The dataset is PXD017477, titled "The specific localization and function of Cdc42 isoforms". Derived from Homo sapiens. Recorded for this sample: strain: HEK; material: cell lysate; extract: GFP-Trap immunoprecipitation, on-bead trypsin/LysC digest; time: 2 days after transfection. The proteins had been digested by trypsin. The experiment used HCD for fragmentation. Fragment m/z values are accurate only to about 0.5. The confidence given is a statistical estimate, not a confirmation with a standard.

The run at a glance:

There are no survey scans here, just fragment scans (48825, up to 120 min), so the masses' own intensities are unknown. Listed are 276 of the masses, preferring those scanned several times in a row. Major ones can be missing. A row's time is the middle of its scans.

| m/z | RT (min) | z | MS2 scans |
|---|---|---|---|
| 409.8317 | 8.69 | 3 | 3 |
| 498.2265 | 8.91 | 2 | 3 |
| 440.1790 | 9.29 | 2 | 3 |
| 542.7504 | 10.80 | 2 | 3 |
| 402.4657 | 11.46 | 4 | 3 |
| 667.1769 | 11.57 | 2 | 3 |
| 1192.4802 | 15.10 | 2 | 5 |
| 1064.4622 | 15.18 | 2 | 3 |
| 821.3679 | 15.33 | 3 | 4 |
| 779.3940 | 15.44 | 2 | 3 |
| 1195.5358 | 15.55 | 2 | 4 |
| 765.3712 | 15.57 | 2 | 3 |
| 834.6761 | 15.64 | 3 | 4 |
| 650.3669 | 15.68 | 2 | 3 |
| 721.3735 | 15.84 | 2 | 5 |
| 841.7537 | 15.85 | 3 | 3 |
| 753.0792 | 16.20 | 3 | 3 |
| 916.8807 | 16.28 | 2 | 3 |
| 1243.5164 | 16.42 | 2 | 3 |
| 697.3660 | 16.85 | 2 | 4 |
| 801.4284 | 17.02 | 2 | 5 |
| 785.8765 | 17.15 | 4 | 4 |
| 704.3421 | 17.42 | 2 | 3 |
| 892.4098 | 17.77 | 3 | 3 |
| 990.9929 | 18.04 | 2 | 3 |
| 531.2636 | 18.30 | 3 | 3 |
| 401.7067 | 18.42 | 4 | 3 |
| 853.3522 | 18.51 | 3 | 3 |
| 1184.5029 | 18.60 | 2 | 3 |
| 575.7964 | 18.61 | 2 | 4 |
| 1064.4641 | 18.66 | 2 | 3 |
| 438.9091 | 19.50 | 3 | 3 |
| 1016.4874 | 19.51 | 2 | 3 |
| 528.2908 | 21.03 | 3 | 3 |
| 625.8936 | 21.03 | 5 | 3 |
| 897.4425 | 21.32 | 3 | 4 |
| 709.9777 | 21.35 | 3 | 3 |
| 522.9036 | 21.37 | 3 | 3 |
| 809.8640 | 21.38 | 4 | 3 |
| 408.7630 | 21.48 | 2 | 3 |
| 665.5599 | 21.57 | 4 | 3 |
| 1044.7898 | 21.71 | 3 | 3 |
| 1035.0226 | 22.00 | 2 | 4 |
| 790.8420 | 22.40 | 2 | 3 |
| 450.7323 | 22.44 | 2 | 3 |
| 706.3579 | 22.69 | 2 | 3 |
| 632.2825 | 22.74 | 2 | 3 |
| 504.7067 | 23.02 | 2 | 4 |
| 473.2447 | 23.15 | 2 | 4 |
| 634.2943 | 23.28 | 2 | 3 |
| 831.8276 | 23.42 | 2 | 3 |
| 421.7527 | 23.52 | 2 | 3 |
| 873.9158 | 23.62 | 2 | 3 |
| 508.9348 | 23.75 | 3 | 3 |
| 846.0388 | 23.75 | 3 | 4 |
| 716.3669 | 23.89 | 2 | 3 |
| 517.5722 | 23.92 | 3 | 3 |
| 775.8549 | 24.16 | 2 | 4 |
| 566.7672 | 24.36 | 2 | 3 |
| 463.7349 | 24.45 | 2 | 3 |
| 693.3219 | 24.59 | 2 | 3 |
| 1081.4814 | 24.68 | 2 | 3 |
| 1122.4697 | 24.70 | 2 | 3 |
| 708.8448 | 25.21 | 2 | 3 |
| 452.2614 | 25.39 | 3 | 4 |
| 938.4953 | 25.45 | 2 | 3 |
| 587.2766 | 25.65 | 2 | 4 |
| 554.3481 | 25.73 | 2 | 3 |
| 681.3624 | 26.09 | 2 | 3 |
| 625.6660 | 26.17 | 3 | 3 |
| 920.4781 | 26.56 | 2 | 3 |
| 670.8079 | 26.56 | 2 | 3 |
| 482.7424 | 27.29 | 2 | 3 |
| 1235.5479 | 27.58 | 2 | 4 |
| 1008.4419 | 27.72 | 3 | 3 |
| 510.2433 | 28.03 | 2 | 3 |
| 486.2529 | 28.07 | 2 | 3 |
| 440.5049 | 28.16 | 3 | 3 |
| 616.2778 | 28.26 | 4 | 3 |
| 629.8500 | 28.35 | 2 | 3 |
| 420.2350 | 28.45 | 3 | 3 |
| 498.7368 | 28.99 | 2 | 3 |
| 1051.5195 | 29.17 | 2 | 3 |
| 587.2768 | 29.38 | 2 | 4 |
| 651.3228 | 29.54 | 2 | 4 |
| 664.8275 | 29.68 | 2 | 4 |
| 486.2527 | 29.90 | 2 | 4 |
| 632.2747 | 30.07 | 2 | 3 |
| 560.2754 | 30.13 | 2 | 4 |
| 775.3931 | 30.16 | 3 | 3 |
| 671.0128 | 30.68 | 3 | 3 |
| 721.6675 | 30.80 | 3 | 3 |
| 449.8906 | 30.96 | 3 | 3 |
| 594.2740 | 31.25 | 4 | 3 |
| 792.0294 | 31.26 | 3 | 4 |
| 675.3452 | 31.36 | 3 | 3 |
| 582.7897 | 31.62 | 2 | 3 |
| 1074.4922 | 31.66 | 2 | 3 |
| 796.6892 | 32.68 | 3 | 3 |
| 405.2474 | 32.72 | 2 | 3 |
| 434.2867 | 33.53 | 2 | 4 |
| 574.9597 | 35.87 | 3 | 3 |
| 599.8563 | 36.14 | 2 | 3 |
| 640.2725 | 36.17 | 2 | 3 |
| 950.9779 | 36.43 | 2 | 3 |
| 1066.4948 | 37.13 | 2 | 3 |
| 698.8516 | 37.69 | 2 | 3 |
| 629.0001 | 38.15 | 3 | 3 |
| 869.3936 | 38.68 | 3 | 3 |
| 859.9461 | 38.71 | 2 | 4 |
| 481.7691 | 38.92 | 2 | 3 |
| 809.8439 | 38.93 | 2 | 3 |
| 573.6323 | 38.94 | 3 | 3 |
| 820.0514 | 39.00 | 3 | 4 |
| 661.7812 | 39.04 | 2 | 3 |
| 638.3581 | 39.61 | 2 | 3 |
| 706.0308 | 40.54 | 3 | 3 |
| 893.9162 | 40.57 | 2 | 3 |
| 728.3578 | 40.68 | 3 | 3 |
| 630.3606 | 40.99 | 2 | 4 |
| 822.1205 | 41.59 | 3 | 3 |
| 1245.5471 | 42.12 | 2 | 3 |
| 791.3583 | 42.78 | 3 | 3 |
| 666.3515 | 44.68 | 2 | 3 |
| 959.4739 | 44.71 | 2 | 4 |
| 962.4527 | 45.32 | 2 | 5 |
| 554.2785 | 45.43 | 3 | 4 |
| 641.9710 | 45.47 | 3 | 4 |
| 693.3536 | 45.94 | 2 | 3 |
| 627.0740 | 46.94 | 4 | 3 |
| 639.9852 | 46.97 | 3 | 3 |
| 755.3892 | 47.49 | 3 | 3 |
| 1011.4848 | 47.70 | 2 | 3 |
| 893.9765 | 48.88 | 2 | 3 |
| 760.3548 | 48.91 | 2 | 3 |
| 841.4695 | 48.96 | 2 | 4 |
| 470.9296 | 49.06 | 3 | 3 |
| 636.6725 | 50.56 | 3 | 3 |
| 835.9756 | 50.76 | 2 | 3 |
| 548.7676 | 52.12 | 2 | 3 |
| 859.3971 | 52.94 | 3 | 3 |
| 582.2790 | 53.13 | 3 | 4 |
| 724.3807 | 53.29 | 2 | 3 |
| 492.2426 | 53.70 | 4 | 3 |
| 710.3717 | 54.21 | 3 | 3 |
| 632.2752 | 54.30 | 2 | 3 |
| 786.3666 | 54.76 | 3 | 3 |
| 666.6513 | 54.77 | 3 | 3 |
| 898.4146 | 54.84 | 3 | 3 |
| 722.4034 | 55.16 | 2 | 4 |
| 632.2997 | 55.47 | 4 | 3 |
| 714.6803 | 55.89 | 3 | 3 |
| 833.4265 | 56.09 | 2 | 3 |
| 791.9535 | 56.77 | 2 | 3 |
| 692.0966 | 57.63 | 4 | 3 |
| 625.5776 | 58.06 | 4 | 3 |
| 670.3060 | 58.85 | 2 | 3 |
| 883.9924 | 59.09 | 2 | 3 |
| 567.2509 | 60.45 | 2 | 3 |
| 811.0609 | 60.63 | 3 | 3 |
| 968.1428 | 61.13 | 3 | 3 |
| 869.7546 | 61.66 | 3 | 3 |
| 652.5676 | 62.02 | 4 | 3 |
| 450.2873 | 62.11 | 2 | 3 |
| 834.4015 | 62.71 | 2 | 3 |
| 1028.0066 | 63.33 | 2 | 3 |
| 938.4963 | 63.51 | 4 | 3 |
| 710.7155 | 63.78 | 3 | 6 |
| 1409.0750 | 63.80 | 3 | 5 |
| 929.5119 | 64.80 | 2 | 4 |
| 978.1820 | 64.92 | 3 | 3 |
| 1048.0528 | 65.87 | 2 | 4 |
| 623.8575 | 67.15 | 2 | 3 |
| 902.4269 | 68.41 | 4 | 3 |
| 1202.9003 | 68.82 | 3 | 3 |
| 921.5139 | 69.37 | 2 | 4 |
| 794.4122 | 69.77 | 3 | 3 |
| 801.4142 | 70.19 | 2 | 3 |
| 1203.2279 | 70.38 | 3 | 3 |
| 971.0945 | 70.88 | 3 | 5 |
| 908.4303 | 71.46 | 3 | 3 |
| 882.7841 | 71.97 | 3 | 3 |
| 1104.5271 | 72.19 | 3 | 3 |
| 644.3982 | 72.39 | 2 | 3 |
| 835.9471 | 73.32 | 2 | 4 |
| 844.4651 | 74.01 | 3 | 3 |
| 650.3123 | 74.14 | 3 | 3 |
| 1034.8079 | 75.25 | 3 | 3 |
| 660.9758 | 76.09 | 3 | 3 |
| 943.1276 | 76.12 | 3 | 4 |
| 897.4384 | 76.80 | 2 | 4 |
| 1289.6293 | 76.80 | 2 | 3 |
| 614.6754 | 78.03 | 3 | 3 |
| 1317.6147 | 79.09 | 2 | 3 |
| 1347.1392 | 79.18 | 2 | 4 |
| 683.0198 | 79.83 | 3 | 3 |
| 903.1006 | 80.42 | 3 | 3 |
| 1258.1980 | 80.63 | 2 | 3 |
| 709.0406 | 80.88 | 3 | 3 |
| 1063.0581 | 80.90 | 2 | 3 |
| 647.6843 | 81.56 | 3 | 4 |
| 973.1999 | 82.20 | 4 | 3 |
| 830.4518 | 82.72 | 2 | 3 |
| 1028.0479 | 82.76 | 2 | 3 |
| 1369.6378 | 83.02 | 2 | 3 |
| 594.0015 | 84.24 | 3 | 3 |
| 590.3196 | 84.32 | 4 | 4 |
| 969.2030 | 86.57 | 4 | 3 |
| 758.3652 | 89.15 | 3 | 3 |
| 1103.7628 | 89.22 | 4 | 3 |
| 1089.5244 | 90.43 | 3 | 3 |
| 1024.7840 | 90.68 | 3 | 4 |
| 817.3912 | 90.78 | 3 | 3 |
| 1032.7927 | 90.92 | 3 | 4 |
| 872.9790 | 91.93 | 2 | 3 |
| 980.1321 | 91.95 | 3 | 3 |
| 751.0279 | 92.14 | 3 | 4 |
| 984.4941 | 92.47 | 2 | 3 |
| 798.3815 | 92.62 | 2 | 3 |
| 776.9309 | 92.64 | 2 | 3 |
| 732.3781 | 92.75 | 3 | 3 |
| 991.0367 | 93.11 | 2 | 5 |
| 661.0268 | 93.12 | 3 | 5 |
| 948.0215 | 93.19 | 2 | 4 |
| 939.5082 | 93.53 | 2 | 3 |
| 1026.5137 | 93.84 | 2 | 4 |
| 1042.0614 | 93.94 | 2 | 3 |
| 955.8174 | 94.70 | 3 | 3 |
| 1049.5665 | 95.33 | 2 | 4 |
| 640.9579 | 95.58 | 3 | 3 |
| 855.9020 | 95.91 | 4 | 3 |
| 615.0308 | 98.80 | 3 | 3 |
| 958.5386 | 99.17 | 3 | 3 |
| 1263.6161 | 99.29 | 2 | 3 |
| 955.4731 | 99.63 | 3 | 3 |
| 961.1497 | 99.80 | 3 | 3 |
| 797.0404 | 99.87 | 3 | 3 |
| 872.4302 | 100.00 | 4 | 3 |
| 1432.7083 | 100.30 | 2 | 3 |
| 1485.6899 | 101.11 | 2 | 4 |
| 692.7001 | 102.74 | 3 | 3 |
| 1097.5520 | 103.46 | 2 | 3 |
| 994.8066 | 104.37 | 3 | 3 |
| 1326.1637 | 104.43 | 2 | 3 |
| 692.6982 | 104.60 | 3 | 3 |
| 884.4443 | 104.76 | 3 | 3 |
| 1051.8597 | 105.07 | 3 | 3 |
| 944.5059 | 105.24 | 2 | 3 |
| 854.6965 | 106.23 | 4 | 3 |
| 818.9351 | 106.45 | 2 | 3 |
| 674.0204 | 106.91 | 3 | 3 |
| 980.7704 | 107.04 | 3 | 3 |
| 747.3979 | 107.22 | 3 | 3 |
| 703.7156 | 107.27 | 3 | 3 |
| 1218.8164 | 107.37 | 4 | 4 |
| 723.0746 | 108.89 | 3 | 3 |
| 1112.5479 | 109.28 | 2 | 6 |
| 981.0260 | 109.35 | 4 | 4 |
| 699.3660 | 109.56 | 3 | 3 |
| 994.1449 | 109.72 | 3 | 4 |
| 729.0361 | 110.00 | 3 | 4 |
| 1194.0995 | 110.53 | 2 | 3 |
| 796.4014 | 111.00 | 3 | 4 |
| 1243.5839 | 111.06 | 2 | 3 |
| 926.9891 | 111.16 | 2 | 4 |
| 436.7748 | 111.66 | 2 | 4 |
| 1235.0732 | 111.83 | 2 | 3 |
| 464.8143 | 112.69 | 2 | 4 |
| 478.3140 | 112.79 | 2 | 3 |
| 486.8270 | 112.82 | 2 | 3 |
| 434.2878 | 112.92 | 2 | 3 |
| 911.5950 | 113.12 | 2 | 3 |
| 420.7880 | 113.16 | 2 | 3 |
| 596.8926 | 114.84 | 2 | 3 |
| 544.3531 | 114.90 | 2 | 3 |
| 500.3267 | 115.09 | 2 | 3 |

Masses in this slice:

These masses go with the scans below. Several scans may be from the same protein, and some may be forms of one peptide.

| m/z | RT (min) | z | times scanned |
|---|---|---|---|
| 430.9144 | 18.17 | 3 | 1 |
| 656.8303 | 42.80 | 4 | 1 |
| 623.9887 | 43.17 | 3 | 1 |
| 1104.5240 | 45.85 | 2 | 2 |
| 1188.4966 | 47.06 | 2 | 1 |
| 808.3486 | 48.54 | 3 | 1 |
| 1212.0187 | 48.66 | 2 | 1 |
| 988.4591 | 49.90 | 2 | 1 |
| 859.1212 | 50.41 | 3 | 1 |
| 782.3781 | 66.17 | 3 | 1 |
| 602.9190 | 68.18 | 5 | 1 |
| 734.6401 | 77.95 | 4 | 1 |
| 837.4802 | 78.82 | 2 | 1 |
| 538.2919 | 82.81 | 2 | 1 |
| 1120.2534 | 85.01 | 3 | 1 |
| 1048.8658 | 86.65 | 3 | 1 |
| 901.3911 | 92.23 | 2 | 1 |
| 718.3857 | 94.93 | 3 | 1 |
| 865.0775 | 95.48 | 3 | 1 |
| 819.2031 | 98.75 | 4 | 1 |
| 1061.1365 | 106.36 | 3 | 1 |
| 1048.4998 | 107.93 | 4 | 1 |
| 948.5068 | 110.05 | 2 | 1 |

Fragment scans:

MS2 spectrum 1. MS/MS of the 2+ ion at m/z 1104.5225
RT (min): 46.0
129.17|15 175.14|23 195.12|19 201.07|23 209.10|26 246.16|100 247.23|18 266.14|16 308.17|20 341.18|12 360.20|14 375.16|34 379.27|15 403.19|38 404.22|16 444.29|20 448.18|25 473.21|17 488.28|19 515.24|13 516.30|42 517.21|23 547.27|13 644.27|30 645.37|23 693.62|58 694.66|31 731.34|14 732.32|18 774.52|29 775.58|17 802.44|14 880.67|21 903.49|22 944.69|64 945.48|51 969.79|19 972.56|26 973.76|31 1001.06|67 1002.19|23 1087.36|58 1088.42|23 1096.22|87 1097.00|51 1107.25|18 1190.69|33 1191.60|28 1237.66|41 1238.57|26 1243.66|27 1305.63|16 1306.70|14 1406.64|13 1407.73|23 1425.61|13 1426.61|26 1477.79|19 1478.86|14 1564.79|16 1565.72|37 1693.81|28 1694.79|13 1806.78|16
Candidates:
#1 AHGHLQSATDTWENLVSDAR (high, 99%)
From: tRNA (32-2'-O)-methyltransferase regulator THADA (THADA, Q6YHU6)
Fragment annotation: {"y(1)": 175.14, "b(2)": 209.10, "y(2)": 246.16, "b(3)": 266.14, "a(4)": 375.16, "b(4)": 403.19, "y(4)": 448.18, "a(5)": 488.28, "b(5)": 516.30, "y(5)": 547.27, "b(6)": 644.27, "b(7)": 731.34, "b(8)": 802.44, "y(8) or b(9)": 903.49, "y(10)": 1190.69, "y(10)+i": 1191.60, "y(11) or b(12)": 1305.63, "y(12)": 1406.64, "y(13)": 1477.79, "y(13)+i": 1478.86, "y(14)": 1564.79}

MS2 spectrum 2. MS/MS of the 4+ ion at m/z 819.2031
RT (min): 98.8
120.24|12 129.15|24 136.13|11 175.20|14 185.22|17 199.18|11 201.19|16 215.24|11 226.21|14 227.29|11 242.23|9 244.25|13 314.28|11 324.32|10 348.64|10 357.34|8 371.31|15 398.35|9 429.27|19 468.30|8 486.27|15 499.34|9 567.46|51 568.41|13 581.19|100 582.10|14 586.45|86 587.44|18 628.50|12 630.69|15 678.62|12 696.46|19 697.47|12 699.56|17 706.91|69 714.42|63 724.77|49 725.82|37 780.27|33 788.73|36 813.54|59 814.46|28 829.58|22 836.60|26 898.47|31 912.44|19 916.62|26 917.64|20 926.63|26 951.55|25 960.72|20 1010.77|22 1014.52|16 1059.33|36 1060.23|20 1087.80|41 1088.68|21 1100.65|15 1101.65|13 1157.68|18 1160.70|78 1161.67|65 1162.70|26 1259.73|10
Candidates:
#1 ITMKELISLAGPTDDIQSTVPQVHALNILR (high, 99%)
From: tRNA (32-2'-O)-methyltransferase regulator THADA (THADA, Q6YHU6)
Fragment annotation: {"y(1)": 175.20, "y(3)²⁺": 201.19, "b(2)": 215.24, "y(10)²⁺": 581.19, "b(5)-NH3": 586.45, "b(5)-NH3+i": 587.44, "y(5)": 628.50, "y(11)²⁺": 630.69, "b(13)²⁺": 678.62, "y(6)": 699.56, "y(13)²⁺": 724.77, "y(14)²⁺": 788.73, "b(7)": 829.58, "y(7)": 836.60, "b(8)": 916.62, "y(18)²⁺": 1010.77, "y(19)²⁺": 1059.33, "y(20)²⁺": 1087.80, "b(10)": 1100.65, "b(10)+i": 1101.65, "b(11)": 1157.68, "y(10)": 1160.70, "y(10)+i": 1161.67, "y(11)": 1259.73}

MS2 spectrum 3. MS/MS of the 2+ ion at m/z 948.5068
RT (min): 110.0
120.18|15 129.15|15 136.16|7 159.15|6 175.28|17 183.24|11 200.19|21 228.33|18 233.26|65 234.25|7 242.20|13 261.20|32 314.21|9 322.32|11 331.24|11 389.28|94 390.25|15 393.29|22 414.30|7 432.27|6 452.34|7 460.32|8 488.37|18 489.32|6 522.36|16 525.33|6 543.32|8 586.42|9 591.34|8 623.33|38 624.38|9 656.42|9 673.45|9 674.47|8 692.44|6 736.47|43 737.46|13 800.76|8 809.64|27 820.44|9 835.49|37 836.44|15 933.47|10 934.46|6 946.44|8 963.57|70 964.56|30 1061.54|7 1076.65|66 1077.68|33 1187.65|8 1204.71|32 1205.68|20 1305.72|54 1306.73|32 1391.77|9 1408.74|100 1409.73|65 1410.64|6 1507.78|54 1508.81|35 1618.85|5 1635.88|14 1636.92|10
Candidates:
#1 FIQVCTQLQVLTEAFR (fairly high, 90%)
From: Peflin (PEF1, Q9UBV8)
Fragment annotation: {"y(1)": 175.28, "a(2)": 233.26, "b(2)": 261.20, "y(2)": 322.32, "b(3)": 389.28, "b(3)+i": 390.25, "y(3)": 393.29, "a(4)": 460.32, "b(4)": 488.37, "b(4)+i": 489.32, "y(4)": 522.36, "b(5)": 591.34, "y(5)": 623.33, "y(5)+i": 624.38, "b(6)": 692.44, "y(6)": 736.47, "y(6)+i": 737.46, "y(14)-H2O²⁺": 809.64, "b(7)": 820.44, "y(7)": 835.49, "y(7)+i": 836.44, "b(8)": 933.47, "b(8)+i": 934.46, "y(8)-NH3": 946.44, "y(8)": 963.57, "y(8)+i": 964.56, "b(9)": 1061.54, "y(9)": 1076.65, "y(9)+i": 1077.68, "y(10)-NH3": 1187.65, "y(10)": 1204.71, "y(10)+i": 1205.68, "y(11)": 1305.72, "y(11)+i": 1306.73, "y(12)-NH3": 1391.77, "y(12)": 1408.74, "y(12)+i": 1409.73, "y(13)": 1507.78, "y(13)+i": 1508.81, "y(14)-NH3": 1618.85, "y(14)": 1635.88, "y(14)+i": 1636.92}

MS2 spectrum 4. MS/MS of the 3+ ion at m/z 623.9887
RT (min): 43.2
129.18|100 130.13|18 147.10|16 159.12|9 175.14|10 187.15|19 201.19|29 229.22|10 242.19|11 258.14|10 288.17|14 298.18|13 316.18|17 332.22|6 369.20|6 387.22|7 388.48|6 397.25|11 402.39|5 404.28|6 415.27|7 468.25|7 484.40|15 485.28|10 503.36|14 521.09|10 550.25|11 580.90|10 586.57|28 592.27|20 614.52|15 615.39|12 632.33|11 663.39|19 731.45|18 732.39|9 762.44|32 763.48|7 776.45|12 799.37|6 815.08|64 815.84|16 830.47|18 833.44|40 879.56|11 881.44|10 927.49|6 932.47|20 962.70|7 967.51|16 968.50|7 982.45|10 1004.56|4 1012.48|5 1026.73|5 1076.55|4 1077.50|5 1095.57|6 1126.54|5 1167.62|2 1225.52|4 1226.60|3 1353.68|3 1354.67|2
Candidates:
#1 IKGCWDSIHVVEVQEK (fairly high, 90%)
From: F-actin-capping protein subunit beta (CAPZB, P47756)
Fragment annotation: {"y(1)-H2O": 129.18, "y(1)": 147.10, "imm. W": 159.12, "b(2)": 242.19, "y(2)-H2O": 258.14, "y(3)-NH3": 387.22, "b(4)": 402.39, "y(3)": 404.28, "y(8)²⁺": 484.40, "y(4)": 503.36, "b(9)²⁺": 521.09, "y(15)³⁺": 586.57, "y(5)": 632.33, "y(6)": 731.45, "y(6)+i": 732.39, "a(7)": 762.44, "y(14)²⁺": 815.08, "y(7)": 830.47, "y(8)": 967.51, "y(8)+i": 968.50, "y(10)": 1167.62}

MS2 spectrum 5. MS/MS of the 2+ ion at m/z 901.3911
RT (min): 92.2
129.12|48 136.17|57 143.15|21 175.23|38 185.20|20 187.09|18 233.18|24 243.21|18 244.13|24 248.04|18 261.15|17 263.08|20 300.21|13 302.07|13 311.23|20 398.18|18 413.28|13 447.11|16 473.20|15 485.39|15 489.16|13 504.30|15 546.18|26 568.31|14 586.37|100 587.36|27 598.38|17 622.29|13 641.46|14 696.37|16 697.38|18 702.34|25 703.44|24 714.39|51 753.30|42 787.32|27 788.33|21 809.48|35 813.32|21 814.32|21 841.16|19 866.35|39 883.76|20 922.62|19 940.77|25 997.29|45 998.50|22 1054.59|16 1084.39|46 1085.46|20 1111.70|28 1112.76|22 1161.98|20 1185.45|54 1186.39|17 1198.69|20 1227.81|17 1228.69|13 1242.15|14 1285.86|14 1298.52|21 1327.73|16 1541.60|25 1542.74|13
Candidates:
#1 IFGGELTSMIM[+15.9949]CD[-18.0106]QCR (very low, 35%)
From: Ubiquitin carboxyl-terminal hydrolase 16 (USP16, Q9Y5T5), if the peptide is right
Fragment annotation: {"y(1)": 175.23, "a(2)": 233.18, "b(2)-H2O": 243.21, "b(2)": 261.15, "b(3)-H2O": 300.21, "b(5)": 504.30, "y(12)²⁺": 714.39, "y(6)": 753.30, "b(8)-H2O": 787.32, "y(7)": 866.35, "y(8)": 997.29, "y(9)": 1084.39, "y(9)+i": 1085.46, "y(10)": 1185.45, "y(10)+i": 1186.39, "y(11)": 1298.52, "y(14)": 1541.60, "y(14)+i": 1542.74}

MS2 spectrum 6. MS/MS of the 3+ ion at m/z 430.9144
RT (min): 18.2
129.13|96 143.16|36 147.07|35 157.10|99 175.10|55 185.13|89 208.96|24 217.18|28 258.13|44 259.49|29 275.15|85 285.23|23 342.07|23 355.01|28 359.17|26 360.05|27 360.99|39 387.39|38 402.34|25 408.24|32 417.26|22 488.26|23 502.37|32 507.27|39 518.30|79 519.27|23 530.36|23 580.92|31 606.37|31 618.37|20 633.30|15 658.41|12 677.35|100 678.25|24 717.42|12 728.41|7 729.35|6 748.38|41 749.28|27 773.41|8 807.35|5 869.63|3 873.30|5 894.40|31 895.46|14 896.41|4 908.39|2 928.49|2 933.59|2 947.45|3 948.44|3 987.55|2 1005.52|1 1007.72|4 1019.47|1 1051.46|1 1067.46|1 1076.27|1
Candidates:
#1 ACLKILMTELR (fairly high, 90%)
From: DmX-like protein 2 (DMXL2, Q8TDJ6)
Fragment annotation: {"a(2)": 147.07, "y(1)-H2O or b(2)-H2O": 157.10, "y(1) or b(2)": 175.10, "b(4)²⁺ or y(3)²⁺": 208.96, "b(7)²⁺": 387.39, "y(3)": 417.26, "y(8)²⁺ or b(9)²⁺": 502.37, "y(4)": 518.30, "y(4)+i": 519.27, "b(7)": 773.41}

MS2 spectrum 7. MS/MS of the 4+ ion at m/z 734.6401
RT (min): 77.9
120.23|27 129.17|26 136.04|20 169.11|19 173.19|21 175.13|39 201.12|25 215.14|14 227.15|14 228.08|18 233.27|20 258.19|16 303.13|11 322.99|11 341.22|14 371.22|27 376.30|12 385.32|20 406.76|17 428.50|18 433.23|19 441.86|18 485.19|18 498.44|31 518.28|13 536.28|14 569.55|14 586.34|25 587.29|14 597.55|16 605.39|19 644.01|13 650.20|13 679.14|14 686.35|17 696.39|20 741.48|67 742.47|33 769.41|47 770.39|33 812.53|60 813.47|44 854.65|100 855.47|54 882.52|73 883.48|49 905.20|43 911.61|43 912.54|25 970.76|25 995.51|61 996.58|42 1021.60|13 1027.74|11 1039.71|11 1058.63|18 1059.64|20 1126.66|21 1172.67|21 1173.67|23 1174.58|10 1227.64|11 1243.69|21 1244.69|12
Candidates:
#1 QLRAENGLLMTPCYTANFVAPEVLKR with an M+1 precursor (fairly high, 90%)
From: Ribosomal protein S6 kinase alpha-3 (RPS6KA3, P51812) (or a close relative)
Fragment annotation: {"imm. F": 120.23, "imm. Y": 136.04, "y(1)": 175.13, "y(4)²⁺": 258.19, "y(2)": 303.13, "y(5)²⁺": 322.99, "y(6)²⁺": 371.22, "b(7)²⁺": 385.32, "y(7)²⁺": 406.76, "b(8)²⁺": 441.86, "b(9)²⁺": 498.44, "y(6)": 741.48, "y(6)+i": 742.47, "b(7)": 769.41, "y(7)": 812.53, "y(15)²⁺": 854.65, "b(8)": 882.52, "b(8)+i": 883.48, "y(16)²⁺": 905.20, "y(8)": 911.61, "y(8)+i": 912.54, "y(17)²⁺": 970.76, "b(9)": 995.51, "b(9)+i": 996.58, "y(9)": 1058.63, "b(10)": 1126.66, "y(10)": 1172.67, "b(11)": 1227.64, "y(11)": 1243.69, "y(11)+i": 1244.69}

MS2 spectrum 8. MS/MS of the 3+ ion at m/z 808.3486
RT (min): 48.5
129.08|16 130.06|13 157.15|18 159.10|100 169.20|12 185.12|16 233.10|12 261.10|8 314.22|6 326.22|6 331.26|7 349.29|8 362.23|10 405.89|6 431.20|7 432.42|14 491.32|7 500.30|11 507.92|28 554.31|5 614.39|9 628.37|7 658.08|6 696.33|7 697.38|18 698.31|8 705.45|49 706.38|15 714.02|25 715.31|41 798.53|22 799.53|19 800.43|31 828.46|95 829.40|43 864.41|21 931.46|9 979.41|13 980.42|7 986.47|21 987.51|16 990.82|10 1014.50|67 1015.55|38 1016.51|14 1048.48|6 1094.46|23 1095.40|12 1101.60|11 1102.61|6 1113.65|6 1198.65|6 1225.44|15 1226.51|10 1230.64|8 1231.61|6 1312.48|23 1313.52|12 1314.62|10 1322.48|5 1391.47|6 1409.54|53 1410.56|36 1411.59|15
Candidates:
#1 RVEDQSIWPSMDDDEEESGAK (high, 99%)
From: Transmembrane protein 115 (TMEM115, Q12893)
Fragment annotation: {"a(1) or y(1)-H2O": 129.08, "imm. W": 159.10, "y(4)": 362.23, "y(5)": 491.32, "b(4)": 500.30, "b(8)²⁺": 507.92, "b(5)": 628.37, "y(13)-H2O²⁺": 696.33, "b(6)-H2O": 697.38, "y(13)²⁺": 705.45, "b(12)-H2O²⁺": 714.02, "b(6)": 715.31, "y(14)²⁺": 798.53, "a(7)": 800.43, "b(7)": 828.46, "b(7)+i": 829.40, "y(8)": 864.41, "y(9)": 979.41, "y(9)+i": 980.42, "a(8)": 986.47, "b(8)": 1014.50, "b(8)+i": 1015.55, "y(10)": 1094.46, "y(10)+i": 1095.40, "b(10)": 1198.65, "y(11)": 1225.44, "y(11)+i": 1226.51, "y(12)": 1312.48, "y(12)+i": 1313.52, "y(13)-H2O": 1391.47, "y(13)": 1409.54, "y(13)+i": 1410.56}

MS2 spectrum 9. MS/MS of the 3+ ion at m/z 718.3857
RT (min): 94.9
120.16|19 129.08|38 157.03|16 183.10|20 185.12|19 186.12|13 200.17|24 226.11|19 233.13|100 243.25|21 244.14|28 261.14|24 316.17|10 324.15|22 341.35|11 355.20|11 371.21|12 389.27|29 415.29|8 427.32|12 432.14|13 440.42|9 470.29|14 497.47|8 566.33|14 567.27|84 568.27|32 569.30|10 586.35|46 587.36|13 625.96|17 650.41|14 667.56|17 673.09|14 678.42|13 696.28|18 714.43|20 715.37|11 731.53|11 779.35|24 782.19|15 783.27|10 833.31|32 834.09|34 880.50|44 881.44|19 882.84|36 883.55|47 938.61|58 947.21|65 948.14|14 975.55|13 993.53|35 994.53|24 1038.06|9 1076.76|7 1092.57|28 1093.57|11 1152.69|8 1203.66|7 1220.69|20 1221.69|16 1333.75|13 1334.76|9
Relative to scan 3, the neutral mass is about 257.14 Da heavier. The peaks in common include that scan's b(2) and b(3). Moved by the same mass: that scan's y(1) to 432.14 (y(3) here), y(3) to 650.41 (y(5) here), y(4) to 779.35 (y(6) here), y(5) to 880.50 (y(7) here), y(6) to 993.53 (y(8) here).
Candidates:
#1 FIQVCTQLQVLTEAFREK (fairly high, 90%)
From: Peflin (PEF1, Q9UBV8)
Fragment annotation: {"imm. F": 120.16, "y(1)-H2O": 129.08, "a(2)": 233.13, "b(2)": 261.14, "b(3)-H2O": 371.21, "b(3)": 389.27, "y(3)-NH3": 415.29, "y(3)": 432.14, "b(4)-H2O": 470.29, "y(8)²⁺": 497.47, "y(5)": 650.41, "y(11)²⁺": 667.56, "y(12)²⁺": 731.53, "y(6)": 779.35, "y(13)²⁺": 782.19, "y(14)²⁺": 833.31, "y(7)": 880.50, "y(7)+i": 881.44, "y(15)²⁺": 882.84, "y(16)²⁺": 947.21, "y(8)-H2O": 975.55, "y(8)": 993.53, "y(8)+i": 994.53, "y(9)": 1092.57, "y(9)+i": 1093.57, "y(10)-NH3": 1203.66, "y(10)": 1220.69, "y(10)+i": 1221.69, "y(11)": 1333.75, "y(11)+i": 1334.76}

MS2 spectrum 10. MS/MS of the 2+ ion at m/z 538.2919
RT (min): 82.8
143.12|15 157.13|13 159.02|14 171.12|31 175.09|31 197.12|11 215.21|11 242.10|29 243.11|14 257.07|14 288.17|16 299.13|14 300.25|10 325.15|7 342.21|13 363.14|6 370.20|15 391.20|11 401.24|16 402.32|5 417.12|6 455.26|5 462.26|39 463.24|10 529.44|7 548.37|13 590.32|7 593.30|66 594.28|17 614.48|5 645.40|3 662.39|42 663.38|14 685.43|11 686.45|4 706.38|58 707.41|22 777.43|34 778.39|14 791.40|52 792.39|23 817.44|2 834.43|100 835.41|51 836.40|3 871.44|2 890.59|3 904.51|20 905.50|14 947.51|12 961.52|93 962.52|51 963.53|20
Candidates:
#1 GALGALMACLR (fairly high, 90%)
From: tRNA (32-2'-O)-methyltransferase regulator THADA (THADA, Q6YHU6)
Fragment annotation: {"y(1)-H2O": 157.13, "y(1)": 175.09, "b(3)": 242.10, "y(2)": 288.17, "b(4)": 299.13, "a(5)": 342.21, "b(5)": 370.20, "y(3)": 391.20, "a(6)": 455.26, "y(4)": 462.26, "y(4)+i": 463.24, "precursor-H2O²⁺": 529.44, "y(5)": 593.30, "y(5)+i": 594.28, "b(7)": 614.48, "b(8)": 685.43, "b(8)+i": 686.45, "y(6)": 706.38, "y(6)+i": 707.41, "y(7)": 777.43, "y(7)+i": 778.39, "y(8)-NH3": 817.44, "y(8)": 834.43, "y(8)+i": 835.41, "y(9)": 947.51}

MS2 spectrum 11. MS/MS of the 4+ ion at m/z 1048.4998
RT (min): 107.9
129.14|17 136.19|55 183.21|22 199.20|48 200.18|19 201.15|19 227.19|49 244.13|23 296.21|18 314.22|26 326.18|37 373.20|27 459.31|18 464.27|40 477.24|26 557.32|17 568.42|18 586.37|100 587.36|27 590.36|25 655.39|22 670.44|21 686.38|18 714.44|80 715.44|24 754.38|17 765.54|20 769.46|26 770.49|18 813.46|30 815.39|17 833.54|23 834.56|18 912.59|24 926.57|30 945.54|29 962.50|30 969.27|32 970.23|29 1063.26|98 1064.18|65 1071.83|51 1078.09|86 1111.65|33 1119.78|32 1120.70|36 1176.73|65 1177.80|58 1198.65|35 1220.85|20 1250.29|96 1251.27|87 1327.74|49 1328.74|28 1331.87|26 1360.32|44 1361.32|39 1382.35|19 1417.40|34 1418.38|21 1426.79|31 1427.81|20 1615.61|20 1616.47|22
Candidates:
#1 LLSYINEEPLDANGYFNLGMLAMDDKKDNEAEIWMK (fairly high, 90%)
From: Protein O-mannosyl-transferase TMTC3 (TMTC3, Q6ZXV5)
Fragment annotation: {"y(1)-H2O": 129.14, "imm. Y": 136.19, "a(2)": 199.20, "b(2)": 227.19, "b(3)-H2O": 296.21, "b(3)": 314.22, "b(4)-H2O": 459.31, "y(3)": 464.27, "b(4)": 477.24, "y(9)²⁺": 568.42, "b(5)": 590.36, "b(6)-H2O": 686.38, "b(14)²⁺": 765.54, "b(7)-H2O": 815.39, "b(7)": 833.54, "y(15)²⁺": 912.59, "b(8)-NH3 or y(24)³⁺": 945.54, "b(8)": 962.50, "y(16)²⁺ or y(25)³⁺": 969.27, "y(18)²⁺": 1063.26, "y(19)²⁺": 1119.78, "y(20)²⁺": 1176.73, "y(21)²⁺": 1250.29, "y(22)²⁺": 1331.87, "y(23)²⁺": 1360.32, "y(24)²⁺": 1417.40, "y(28)²⁺": 1615.61}

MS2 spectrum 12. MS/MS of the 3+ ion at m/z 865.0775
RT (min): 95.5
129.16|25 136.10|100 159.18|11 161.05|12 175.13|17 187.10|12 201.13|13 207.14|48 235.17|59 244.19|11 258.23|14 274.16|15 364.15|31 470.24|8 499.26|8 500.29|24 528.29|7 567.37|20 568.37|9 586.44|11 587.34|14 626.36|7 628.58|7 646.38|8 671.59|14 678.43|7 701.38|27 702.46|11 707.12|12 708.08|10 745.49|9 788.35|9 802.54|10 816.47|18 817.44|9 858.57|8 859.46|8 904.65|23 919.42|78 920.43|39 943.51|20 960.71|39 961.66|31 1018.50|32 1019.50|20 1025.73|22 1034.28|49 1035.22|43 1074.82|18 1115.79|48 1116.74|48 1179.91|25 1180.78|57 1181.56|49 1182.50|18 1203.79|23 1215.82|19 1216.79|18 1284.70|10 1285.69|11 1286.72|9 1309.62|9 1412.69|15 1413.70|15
Candidates:
#1 YAEYFLRPMLQYVCDNSPEVR (fairly high, 90%)
From: Importin-5 (IPO5, O00410)
Fragment annotation: {"imm. Y": 136.10, "y(1)": 175.13, "a(2)": 207.14, "b(2)": 235.17, "y(2)": 274.16, "b(3)": 364.15, "a(4)": 499.26, "y(4)": 500.29, "b(9)²⁺": 586.44, "y(5)": 587.34, "y(6)": 701.38, "y(6)+i": 702.46, "b(11)²⁺": 707.12, "b(12)²⁺": 788.35, "y(7)": 816.47, "y(7)+i": 817.44, "y(8)": 919.42, "y(8)+i": 920.43, "b(7)": 943.51, "y(16)²⁺": 960.71, "y(9)": 1018.50, "y(9)+i": 1019.50, "y(17)²⁺": 1034.28, "y(18)²⁺": 1115.79, "y(19)²⁺": 1179.91, "y(20)²⁺": 1215.82, "b(10)": 1284.70, "y(11)": 1309.62, "b(11)": 1412.69, "b(11)+i": 1413.70}

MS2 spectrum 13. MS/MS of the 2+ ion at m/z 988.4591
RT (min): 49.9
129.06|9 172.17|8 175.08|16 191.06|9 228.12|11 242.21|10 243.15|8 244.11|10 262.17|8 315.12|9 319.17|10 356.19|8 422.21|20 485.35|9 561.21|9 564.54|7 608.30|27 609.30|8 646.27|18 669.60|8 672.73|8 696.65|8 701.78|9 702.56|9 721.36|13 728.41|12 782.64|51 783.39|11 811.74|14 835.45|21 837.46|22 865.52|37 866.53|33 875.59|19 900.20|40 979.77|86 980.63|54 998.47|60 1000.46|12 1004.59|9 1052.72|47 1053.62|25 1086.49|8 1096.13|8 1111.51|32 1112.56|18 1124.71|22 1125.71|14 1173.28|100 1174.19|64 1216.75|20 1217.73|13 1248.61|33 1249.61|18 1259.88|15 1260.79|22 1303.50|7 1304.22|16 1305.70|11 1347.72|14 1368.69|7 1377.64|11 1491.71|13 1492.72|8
Candidates:
#1 LNQENEHIYNLWCSGR (fairly high, 90%)
From: PAT complex subunit CCDC47 (CCDC47, Q96A33)
Fragment annotation: {"y(1)": 175.08, "b(2)": 228.12, "y(3)": 319.17, "b(3)": 356.19, "y(4)": 422.21, "b(4)": 485.35, "y(5)": 608.30, "y(5)+i": 609.30, "y(6)": 721.36, "b(6)": 728.41, "y(7)": 835.45, "a(7)": 837.46, "b(7)": 865.52, "precursor-H2O²⁺": 979.77, "y(8)": 998.47, "y(9)": 1111.51, "y(9)+i": 1112.56, "y(10)": 1248.61, "y(10)+i": 1249.61, "b(11)": 1368.69, "y(11)": 1377.64, "y(12)": 1491.71, "y(12)+i": 1492.72}

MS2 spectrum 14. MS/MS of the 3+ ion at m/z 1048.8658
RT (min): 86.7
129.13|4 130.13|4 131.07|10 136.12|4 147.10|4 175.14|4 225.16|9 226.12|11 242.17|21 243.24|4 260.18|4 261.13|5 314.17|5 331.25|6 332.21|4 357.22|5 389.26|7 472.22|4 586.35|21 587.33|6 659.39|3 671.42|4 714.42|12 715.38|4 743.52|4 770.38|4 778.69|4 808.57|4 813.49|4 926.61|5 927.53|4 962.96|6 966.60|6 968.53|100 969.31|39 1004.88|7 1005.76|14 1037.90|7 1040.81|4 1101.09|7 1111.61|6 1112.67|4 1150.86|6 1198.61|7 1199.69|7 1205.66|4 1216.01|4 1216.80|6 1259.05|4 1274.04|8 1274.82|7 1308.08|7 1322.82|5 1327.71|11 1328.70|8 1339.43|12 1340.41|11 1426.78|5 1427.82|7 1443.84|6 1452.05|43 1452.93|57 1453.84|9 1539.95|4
Candidates:
#1 IQPQMDMVEKESGDREALQLWSALQLK with an M+1 precursor (very low, 20%)
#2 IQPQ[+0.9840]MDMVEKESGDREALQLWSALQLK (very low, 15%)
From: Ketosamine-3-kinase (FN3KRP, Q9HA64), if the peptide is right
Fragment annotation (best match): {"y(1)-H2O": 129.13, "y(2)²⁺": 131.07, "y(1)": 147.10, "b(2)-NH3": 225.16, "b(2)": 242.17, "y(2)": 260.18, "y(6)": 659.39, "y(13)²⁺": 778.69, "y(25)³⁺": 968.53, "y(19)²⁺": 1101.09, "y(20)²⁺": 1150.86, "y(23)²⁺": 1339.43, "y(25)²⁺": 1452.05}

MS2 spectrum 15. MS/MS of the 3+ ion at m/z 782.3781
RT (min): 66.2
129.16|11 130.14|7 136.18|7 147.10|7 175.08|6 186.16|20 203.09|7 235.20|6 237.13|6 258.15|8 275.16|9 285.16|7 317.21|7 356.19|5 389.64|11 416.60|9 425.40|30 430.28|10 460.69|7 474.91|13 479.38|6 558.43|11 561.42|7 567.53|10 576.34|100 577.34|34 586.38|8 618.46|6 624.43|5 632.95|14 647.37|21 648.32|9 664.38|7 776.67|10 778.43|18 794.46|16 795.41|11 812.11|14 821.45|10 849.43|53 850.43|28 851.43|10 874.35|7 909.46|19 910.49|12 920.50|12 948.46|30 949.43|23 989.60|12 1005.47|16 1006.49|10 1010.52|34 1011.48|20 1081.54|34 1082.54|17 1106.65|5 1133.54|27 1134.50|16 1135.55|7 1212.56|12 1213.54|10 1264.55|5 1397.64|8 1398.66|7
Candidates:
#1 VRYAACNAVGQMATDFAPGFQK (fairly high, 90%)
From: Importin-5 (IPO5, O00410)
Fragment annotation: {"imm. Y": 136.18, "y(1)": 147.10, "y(2)-NH3": 258.15, "y(2)": 275.16, "b(7)²⁺": 389.64, "b(8)²⁺": 425.40, "b(9)²⁺": 474.91, "y(4)": 479.38, "b(5)": 561.42, "b(11)²⁺": 567.53, "y(5)": 576.34, "y(5)+i": 577.34, "b(12)²⁺": 632.95, "y(6)": 647.37, "y(6)+i": 648.32, "b(6)": 664.38, "b(7)": 778.43, "y(7)": 794.46, "a(8)": 821.45, "b(8)": 849.43, "b(8)+i": 850.43, "y(8)": 909.46, "y(8)+i": 910.49, "a(9)": 920.50, "b(9)": 948.46, "b(9)+i": 949.43, "b(10)": 1005.47, "b(10)+i": 1006.49, "y(9)": 1010.52, "y(9)+i": 1011.48, "y(10)": 1081.54, "y(10)+i": 1082.54, "b(11)": 1133.54, "b(11)+i": 1134.50, "y(11)": 1212.56, "y(11)+i": 1213.54, "b(12)": 1264.55, "y(13)": 1397.64, "y(13)+i": 1398.66}

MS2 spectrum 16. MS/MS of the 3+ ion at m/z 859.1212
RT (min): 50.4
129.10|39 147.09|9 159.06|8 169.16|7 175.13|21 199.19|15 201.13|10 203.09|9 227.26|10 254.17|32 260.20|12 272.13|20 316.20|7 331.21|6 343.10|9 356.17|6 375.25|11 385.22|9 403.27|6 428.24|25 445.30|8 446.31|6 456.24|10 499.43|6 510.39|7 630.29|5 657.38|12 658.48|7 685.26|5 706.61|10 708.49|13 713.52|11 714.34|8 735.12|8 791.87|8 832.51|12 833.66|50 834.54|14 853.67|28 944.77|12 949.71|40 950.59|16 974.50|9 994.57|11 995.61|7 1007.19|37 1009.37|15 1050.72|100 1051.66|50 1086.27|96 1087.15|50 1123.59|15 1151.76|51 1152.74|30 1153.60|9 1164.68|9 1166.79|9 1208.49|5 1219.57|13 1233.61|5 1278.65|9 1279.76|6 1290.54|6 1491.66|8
Candidates:
#1 SDKNNEFIVIHNGIITNYKDLK (high, 99%)
From: Glutamine--fructose-6-phosphate aminotransferase [isomerizing] 1 (GFPT1, Q06210)
Fragment annotation: {"y(1)-H2O": 129.10, "y(1)": 147.09, "a(2)": 175.13, "b(2)": 203.09, "y(2)": 260.20, "b(3)": 331.21, "y(3)": 375.25, "b(4)-NH3": 428.24, "b(4)": 445.30, "y(13)³⁺": 510.39, "y(16)³⁺": 630.29, "b(12)²⁺": 706.61, "y(12)²⁺": 708.49, "b(13)²⁺": 735.12, "b(14)²⁺ or y(20)³⁺": 791.87, "y(16)²⁺": 944.77, "y(8)": 994.57, "y(8)+i": 995.61, "y(17)²⁺": 1009.37, "y(19)²⁺": 1123.59, "y(10)": 1164.68, "y(11)": 1278.65, "y(11)+i": 1279.76}

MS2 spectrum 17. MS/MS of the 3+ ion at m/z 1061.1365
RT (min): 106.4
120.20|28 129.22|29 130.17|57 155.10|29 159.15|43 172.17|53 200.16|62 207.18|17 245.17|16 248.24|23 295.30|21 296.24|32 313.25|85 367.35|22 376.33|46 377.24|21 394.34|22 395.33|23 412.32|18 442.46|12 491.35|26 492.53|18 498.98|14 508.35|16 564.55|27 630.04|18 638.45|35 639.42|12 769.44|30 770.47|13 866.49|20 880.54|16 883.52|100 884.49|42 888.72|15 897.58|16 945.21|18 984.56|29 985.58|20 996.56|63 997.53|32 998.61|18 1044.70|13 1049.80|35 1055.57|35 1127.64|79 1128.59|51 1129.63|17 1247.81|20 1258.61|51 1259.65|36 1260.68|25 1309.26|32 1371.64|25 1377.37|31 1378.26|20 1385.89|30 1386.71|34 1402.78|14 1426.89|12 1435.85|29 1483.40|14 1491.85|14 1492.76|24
Candidates:
#1 QALVNCNW[+15.9949]S[-18.0106]SFNDETCLMMINMFDKTK (very low, 25%)
#2 QALVNCNWS[-18.0106]SFNDETCLM[+15.9949]MINMFDKTK (very low, 5%)
From: Peflin (PEF1, Q9UBV8), if the peptide is right
Fragment annotation (best match): {"imm. F": 120.20, "y(1)-H2O": 129.22, "y(1)-NH3": 130.17, "a(2)": 172.17, "b(2)": 200.16, "y(2)": 248.24, "b(3)-H2O": 295.30, "b(3)-NH3": 296.24, "b(3)": 313.25, "y(3)": 376.33, "b(4)-H2O": 394.34, "b(4)-NH3": 395.33, "b(4)": 412.32, "y(7)²⁺": 442.46, "y(4)": 491.35, "y(8)²⁺": 498.98, "b(5)-H2O": 508.35, "y(9)²⁺": 564.55, "y(10)²⁺": 630.04, "y(5)": 638.45, "y(5)+i": 639.42, "y(6)": 769.44, "y(6)+i": 770.47, "y(7)-NH3": 866.49, "y(7)": 883.52, "y(7)+i": 884.49, "y(8)": 996.56, "y(8)+i": 997.53, "precursor-H2O³⁺": 1055.57, "y(9)": 1127.64, "y(9)+i": 1128.59, "y(10)": 1258.61, "y(10)+i": 1259.65, "y(11)": 1371.64, "y(23)²⁺": 1385.89, "y(25)²⁺": 1491.85}

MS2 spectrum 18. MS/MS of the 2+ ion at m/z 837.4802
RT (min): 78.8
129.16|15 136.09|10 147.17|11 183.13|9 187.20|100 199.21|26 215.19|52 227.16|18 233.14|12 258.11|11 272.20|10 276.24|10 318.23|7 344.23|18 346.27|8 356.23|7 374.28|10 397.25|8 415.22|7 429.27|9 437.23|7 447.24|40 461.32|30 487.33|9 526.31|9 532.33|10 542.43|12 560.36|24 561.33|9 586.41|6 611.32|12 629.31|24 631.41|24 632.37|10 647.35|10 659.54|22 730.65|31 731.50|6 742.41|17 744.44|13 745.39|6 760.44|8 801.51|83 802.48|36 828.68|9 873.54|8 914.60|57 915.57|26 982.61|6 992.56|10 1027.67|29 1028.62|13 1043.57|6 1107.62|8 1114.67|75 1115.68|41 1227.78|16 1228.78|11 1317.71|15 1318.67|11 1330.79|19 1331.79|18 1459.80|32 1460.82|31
Candidates:
#1 TIECISLIGLAVGKEK (fairly high, 90%)
From: Importin-5 (IPO5, O00410)
Fragment annotation: {"y(1)-H2O": 129.16, "y(1)": 147.17, "a(2)": 187.20, "b(2)": 215.19, "y(2)-H2O": 258.11, "y(2)": 276.24, "b(3)": 344.23, "b(4)-H2O": 429.27, "b(4)": 447.24, "y(4)": 461.32, "a(5)": 532.33, "y(5)-H2O or b(5)-H2O": 542.43, "y(5) or b(5)": 560.36, "b(6)-H2O": 629.31, "y(6)": 631.41, "y(6)+i": 632.37, "b(6)": 647.35, "y(14)²⁺": 730.65, "b(7)-H2O": 742.41, "y(7)": 744.44, "y(7)+i": 745.39, "b(7)": 760.44, "y(8)": 801.51, "y(8)+i": 802.48, "precursor-H2O²⁺": 828.68, "b(8)": 873.54, "y(9)": 914.60, "y(9)+i": 915.57, "y(10)": 1027.67, "y(10)+i": 1028.62, "b(10)": 1043.57, "y(11)": 1114.67, "y(11)+i": 1115.68, "y(12)": 1227.78, "y(12)+i": 1228.78, "y(13)": 1330.79, "y(13)+i": 1331.79, "y(14)": 1459.80, "y(14)+i": 1460.82}

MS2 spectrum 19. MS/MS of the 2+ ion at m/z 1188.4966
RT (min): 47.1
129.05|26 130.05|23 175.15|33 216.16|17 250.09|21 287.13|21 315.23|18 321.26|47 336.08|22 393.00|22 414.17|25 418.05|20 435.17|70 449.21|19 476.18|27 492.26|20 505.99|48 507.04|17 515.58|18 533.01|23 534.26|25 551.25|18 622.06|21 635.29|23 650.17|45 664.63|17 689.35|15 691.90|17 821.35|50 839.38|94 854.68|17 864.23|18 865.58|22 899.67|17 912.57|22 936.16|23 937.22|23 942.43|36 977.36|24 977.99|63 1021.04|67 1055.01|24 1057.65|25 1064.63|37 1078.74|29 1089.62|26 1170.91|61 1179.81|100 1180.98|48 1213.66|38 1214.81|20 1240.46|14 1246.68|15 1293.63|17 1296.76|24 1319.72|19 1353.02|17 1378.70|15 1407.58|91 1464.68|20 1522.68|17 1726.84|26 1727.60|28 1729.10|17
Candidates:
#1 GYDSAGVGFDGGNDKDWEANACK (fairly high, 90%)
From: Glutamine--fructose-6-phosphate aminotransferase [isomerizing] 1 (GFPT1, Q06210)
Fragment annotation: {"y(1)-H2O": 129.05, "y(2)": 250.09, "y(3)": 321.26, "b(3)": 336.08, "y(4)": 435.17, "b(5)-H2O": 476.18, "y(5)": 505.99, "y(5)+i": 507.04, "b(6)-H2O": 533.01, "b(6)": 551.25, "y(6)": 635.29, "b(7)": 650.17, "b(8)-H2O": 689.35, "y(7)": 821.35, "y(16)²⁺": 864.23, "y(8) or b(18)²⁺": 936.16, "y(19)²⁺": 977.36, "y(20)²⁺": 1021.04, "y(9)": 1064.63, "y(21)²⁺": 1078.74, "precursor-H2O²⁺": 1179.81, "y(11)": 1293.63, "y(13)": 1407.58, "y(14)": 1522.68, "y(16)": 1726.84}

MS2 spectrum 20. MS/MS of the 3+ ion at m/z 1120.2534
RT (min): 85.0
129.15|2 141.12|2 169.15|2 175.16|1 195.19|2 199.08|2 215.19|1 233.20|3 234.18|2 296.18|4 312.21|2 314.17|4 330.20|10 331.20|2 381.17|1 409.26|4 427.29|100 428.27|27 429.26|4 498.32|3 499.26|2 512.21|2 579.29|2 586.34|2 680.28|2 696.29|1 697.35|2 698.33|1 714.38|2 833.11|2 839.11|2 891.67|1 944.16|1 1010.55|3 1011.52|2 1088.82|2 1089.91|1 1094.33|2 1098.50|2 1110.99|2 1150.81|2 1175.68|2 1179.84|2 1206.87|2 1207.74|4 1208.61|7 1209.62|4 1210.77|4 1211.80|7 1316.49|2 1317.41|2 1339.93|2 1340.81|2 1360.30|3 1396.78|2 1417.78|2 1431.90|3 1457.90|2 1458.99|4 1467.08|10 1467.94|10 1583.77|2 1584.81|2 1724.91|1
Candidates:
#1 VDSPLPSDKAPTPPGKGAAPESSLITFEAAPPTL (fairly high, 90%)
From: Transmembrane protein 115 (TMEM115, Q12893)
Fragment annotation: {"y(2)": 233.20, "y(3)": 330.20, "y(4)-H2O": 409.26, "y(4)": 427.29, "y(4)+i": 428.27, "y(5)": 498.32, "b(5)": 512.21, "b(10)": 1010.55, "b(10)+i": 1011.52, "b(24)²⁺": 1150.81, "b(12)": 1208.61, "b(12)+i": 1209.62, "b(30)²⁺": 1467.08}

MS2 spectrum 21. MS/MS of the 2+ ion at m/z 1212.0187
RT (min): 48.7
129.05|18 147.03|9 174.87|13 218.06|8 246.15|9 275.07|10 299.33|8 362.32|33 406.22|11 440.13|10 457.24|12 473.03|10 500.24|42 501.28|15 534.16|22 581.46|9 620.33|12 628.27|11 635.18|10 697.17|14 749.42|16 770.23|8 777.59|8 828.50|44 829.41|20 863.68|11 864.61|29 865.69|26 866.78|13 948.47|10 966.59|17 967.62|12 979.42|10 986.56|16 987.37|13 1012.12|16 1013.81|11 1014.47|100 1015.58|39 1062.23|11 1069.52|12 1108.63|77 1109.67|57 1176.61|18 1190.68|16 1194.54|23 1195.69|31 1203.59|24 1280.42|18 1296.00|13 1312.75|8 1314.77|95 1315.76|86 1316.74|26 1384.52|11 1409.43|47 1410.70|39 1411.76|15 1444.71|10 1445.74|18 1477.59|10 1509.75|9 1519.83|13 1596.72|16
Same neutral mass as scan 8, at another charge and at about the same time. The peaks in common include scan 8's b(4), b(5), b(7), b(8), y(4), y(8), y(9) and y(13).
Candidates:
#1 RVEDQSIWPSMDDDEEESGAK (high, 99%)
From: Transmembrane protein 115 (TMEM115, Q12893)
Fragment annotation: {"a(1) or y(1)-H2O": 129.05, "y(1)": 147.03, "y(2)": 218.06, "y(3)": 275.07, "y(4)": 362.32, "b(4)": 500.24, "b(4)+i": 501.28, "y(6)": 620.33, "b(5)": 628.27, "y(7)": 749.42, "b(7)": 828.50, "b(7)+i": 829.41, "y(8)": 864.61, "y(9)": 979.42, "a(8)": 986.56, "b(8)": 1014.47, "b(8)+i": 1015.58, "y(13)": 1409.43, "b(12)": 1444.71}

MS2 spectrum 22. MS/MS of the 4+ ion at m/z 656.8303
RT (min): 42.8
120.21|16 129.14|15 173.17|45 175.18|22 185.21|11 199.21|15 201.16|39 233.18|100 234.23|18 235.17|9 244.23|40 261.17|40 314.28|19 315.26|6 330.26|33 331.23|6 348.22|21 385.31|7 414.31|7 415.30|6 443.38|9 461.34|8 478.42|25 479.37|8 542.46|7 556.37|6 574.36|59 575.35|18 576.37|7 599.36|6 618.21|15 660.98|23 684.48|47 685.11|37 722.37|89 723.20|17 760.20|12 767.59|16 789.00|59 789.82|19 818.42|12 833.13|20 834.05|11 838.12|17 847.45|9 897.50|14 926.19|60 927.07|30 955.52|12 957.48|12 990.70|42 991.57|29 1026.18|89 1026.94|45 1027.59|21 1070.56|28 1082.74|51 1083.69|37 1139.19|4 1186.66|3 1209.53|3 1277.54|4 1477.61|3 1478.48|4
Candidates:
#1 IFSIIAEGEMHEAIKHEDPCAKR (fairly high, 90%)
From: Importin-5 (IPO5, O00410)
Fragment annotation: {"imm. F": 120.21, "y(1)": 175.18, "a(2)": 233.18, "b(2)": 261.17, "b(3)-H2O": 330.26, "b(3)": 348.22, "b(4)-H2O": 443.38, "b(4)": 461.34, "y(8)²⁺": 478.42, "y(9)²⁺": 542.46, "y(5) or b(5)": 574.36, "y(17)³⁺": 660.98, "y(18)³⁺ or b(18)³⁺": 684.48, "y(19)³⁺": 722.37, "y(13)²⁺": 767.59, "y(21)³⁺": 789.00, "y(7)": 818.42, "y(14)²⁺": 833.13, "y(22)³⁺": 838.12, "y(15)²⁺": 897.50, "y(16)²⁺": 926.19, "y(8)": 955.52, "y(17)²⁺": 990.70, "y(18)²⁺ or b(18)²⁺": 1026.18, "y(19)²⁺": 1082.74, "y(20)²⁺": 1139.19}

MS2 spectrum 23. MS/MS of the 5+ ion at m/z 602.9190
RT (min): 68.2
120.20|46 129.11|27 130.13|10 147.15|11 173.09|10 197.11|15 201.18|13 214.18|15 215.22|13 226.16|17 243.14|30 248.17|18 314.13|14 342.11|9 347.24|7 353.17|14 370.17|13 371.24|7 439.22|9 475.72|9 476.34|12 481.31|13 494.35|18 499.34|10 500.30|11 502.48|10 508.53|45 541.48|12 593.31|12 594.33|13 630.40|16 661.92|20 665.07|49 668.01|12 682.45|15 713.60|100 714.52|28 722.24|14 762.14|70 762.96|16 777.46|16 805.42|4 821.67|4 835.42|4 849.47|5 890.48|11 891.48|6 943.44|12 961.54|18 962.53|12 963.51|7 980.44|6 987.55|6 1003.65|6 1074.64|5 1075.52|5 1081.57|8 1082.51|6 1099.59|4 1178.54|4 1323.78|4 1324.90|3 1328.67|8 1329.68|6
Candidates: unknown

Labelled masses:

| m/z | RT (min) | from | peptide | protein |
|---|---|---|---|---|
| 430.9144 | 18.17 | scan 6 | ACLKILMTELR | DMXL2 |
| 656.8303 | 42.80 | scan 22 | IFSIIAEGEMHEAIKHEDPCAKR | IPO5 |
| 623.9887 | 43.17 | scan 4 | IKGCWDSIHVVEVQEK | CAPZB |
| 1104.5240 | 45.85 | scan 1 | AHGHLQSATDTWENLVSDAR | THADA |
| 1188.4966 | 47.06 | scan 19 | GYDSAGVGFDGGNDKDWEANACK | GFPT1 |
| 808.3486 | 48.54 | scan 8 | RVEDQSIWPSMDDDEEESGAK | TMEM115 |
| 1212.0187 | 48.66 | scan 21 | RVEDQSIWPSMDDDEEESGAK | TMEM115 |
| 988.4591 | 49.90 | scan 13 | LNQENEHIYNLWCSGR | CCDC47 |
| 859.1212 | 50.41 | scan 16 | SDKNNEFIVIHNGIITNYKDLK | GFPT1 |
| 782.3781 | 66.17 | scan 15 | VRYAACNAVGQMATDFAPGFQK | IPO5 |
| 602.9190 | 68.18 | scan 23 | no label | - |
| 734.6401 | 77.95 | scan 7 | QLRAENGLLMTPCYTANFVAPEVLKR with an M+1 precursor | RPS6KA3 (or a close relative) |
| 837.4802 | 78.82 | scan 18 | TIECISLIGLAVGKEK | IPO5 |
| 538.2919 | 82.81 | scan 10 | GALGALMACLR | THADA |
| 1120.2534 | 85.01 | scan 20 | VDSPLPSDKAPTPPGKGAAPESSLITFEAAPPTL | TMEM115 |
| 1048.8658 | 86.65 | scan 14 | IQPQMDMVEKESGDREALQLWSALQLK with an M+1 precursor (only a guess) | FN3KRP, if the peptide is right |
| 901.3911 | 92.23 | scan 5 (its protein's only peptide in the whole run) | IFGGELTSMIM[+15.9949]CD[-18.0106]QCR (only a guess) | USP16, if the peptide is right (rests on one peptide) |
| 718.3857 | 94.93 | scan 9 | FIQVCTQLQVLTEAFREK | PEF1 |
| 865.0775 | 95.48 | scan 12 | YAEYFLRPMLQYVCDNSPEVR | IPO5 |
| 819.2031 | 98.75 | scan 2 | ITMKELISLAGPTDDIQSTVPQVHALNILR | THADA |
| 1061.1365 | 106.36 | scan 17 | QALVNCNW[+15.9949]S[-18.0106]SFNDETCLMMINMFDKTK (only a guess) | PEF1, if the peptide is right |
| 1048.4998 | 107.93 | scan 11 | LLSYINEEPLDANGYFNLGMLAMDDKKDNEAEIWMK | TMTC3 |
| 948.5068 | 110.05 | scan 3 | FIQVCTQLQVLTEAFR | PEF1 |

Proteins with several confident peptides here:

- Scans 1, 2 and 10: 3 peptides of tRNA (32-2'-O)-methyltransferase regulator THADA (THADA, Q6YHU6). These scans cover residues 592-602, 606-625 and 1186-1215 of its 1953 residues.
- Scans 3 and 9: 2 peptides of Peflin (PEF1, Q9UBV8). These scans cover residues 243-260 of its 284 residues. Scan 17 may belong here too.
- Scans 8, 20 and 21: 2 peptides of Transmembrane protein 115 (TMEM115, Q12893). These scans cover residues 297-351 of its 351 residues.
- Scans 12, 15, 18 and 22: 4 peptides of Importin-5 (IPO5, O00410). These scans cover residues 415-436, 557-572, 902-922 and 1038-1060 of its 1097 residues.
- Scans 16 and 19: 2 peptides of Glutamine--fructose-6-phosphate aminotransferase [isomerizing] 1 (GFPT1, Q06210). These scans cover residues 34-56 and 112-133 of its 699 residues.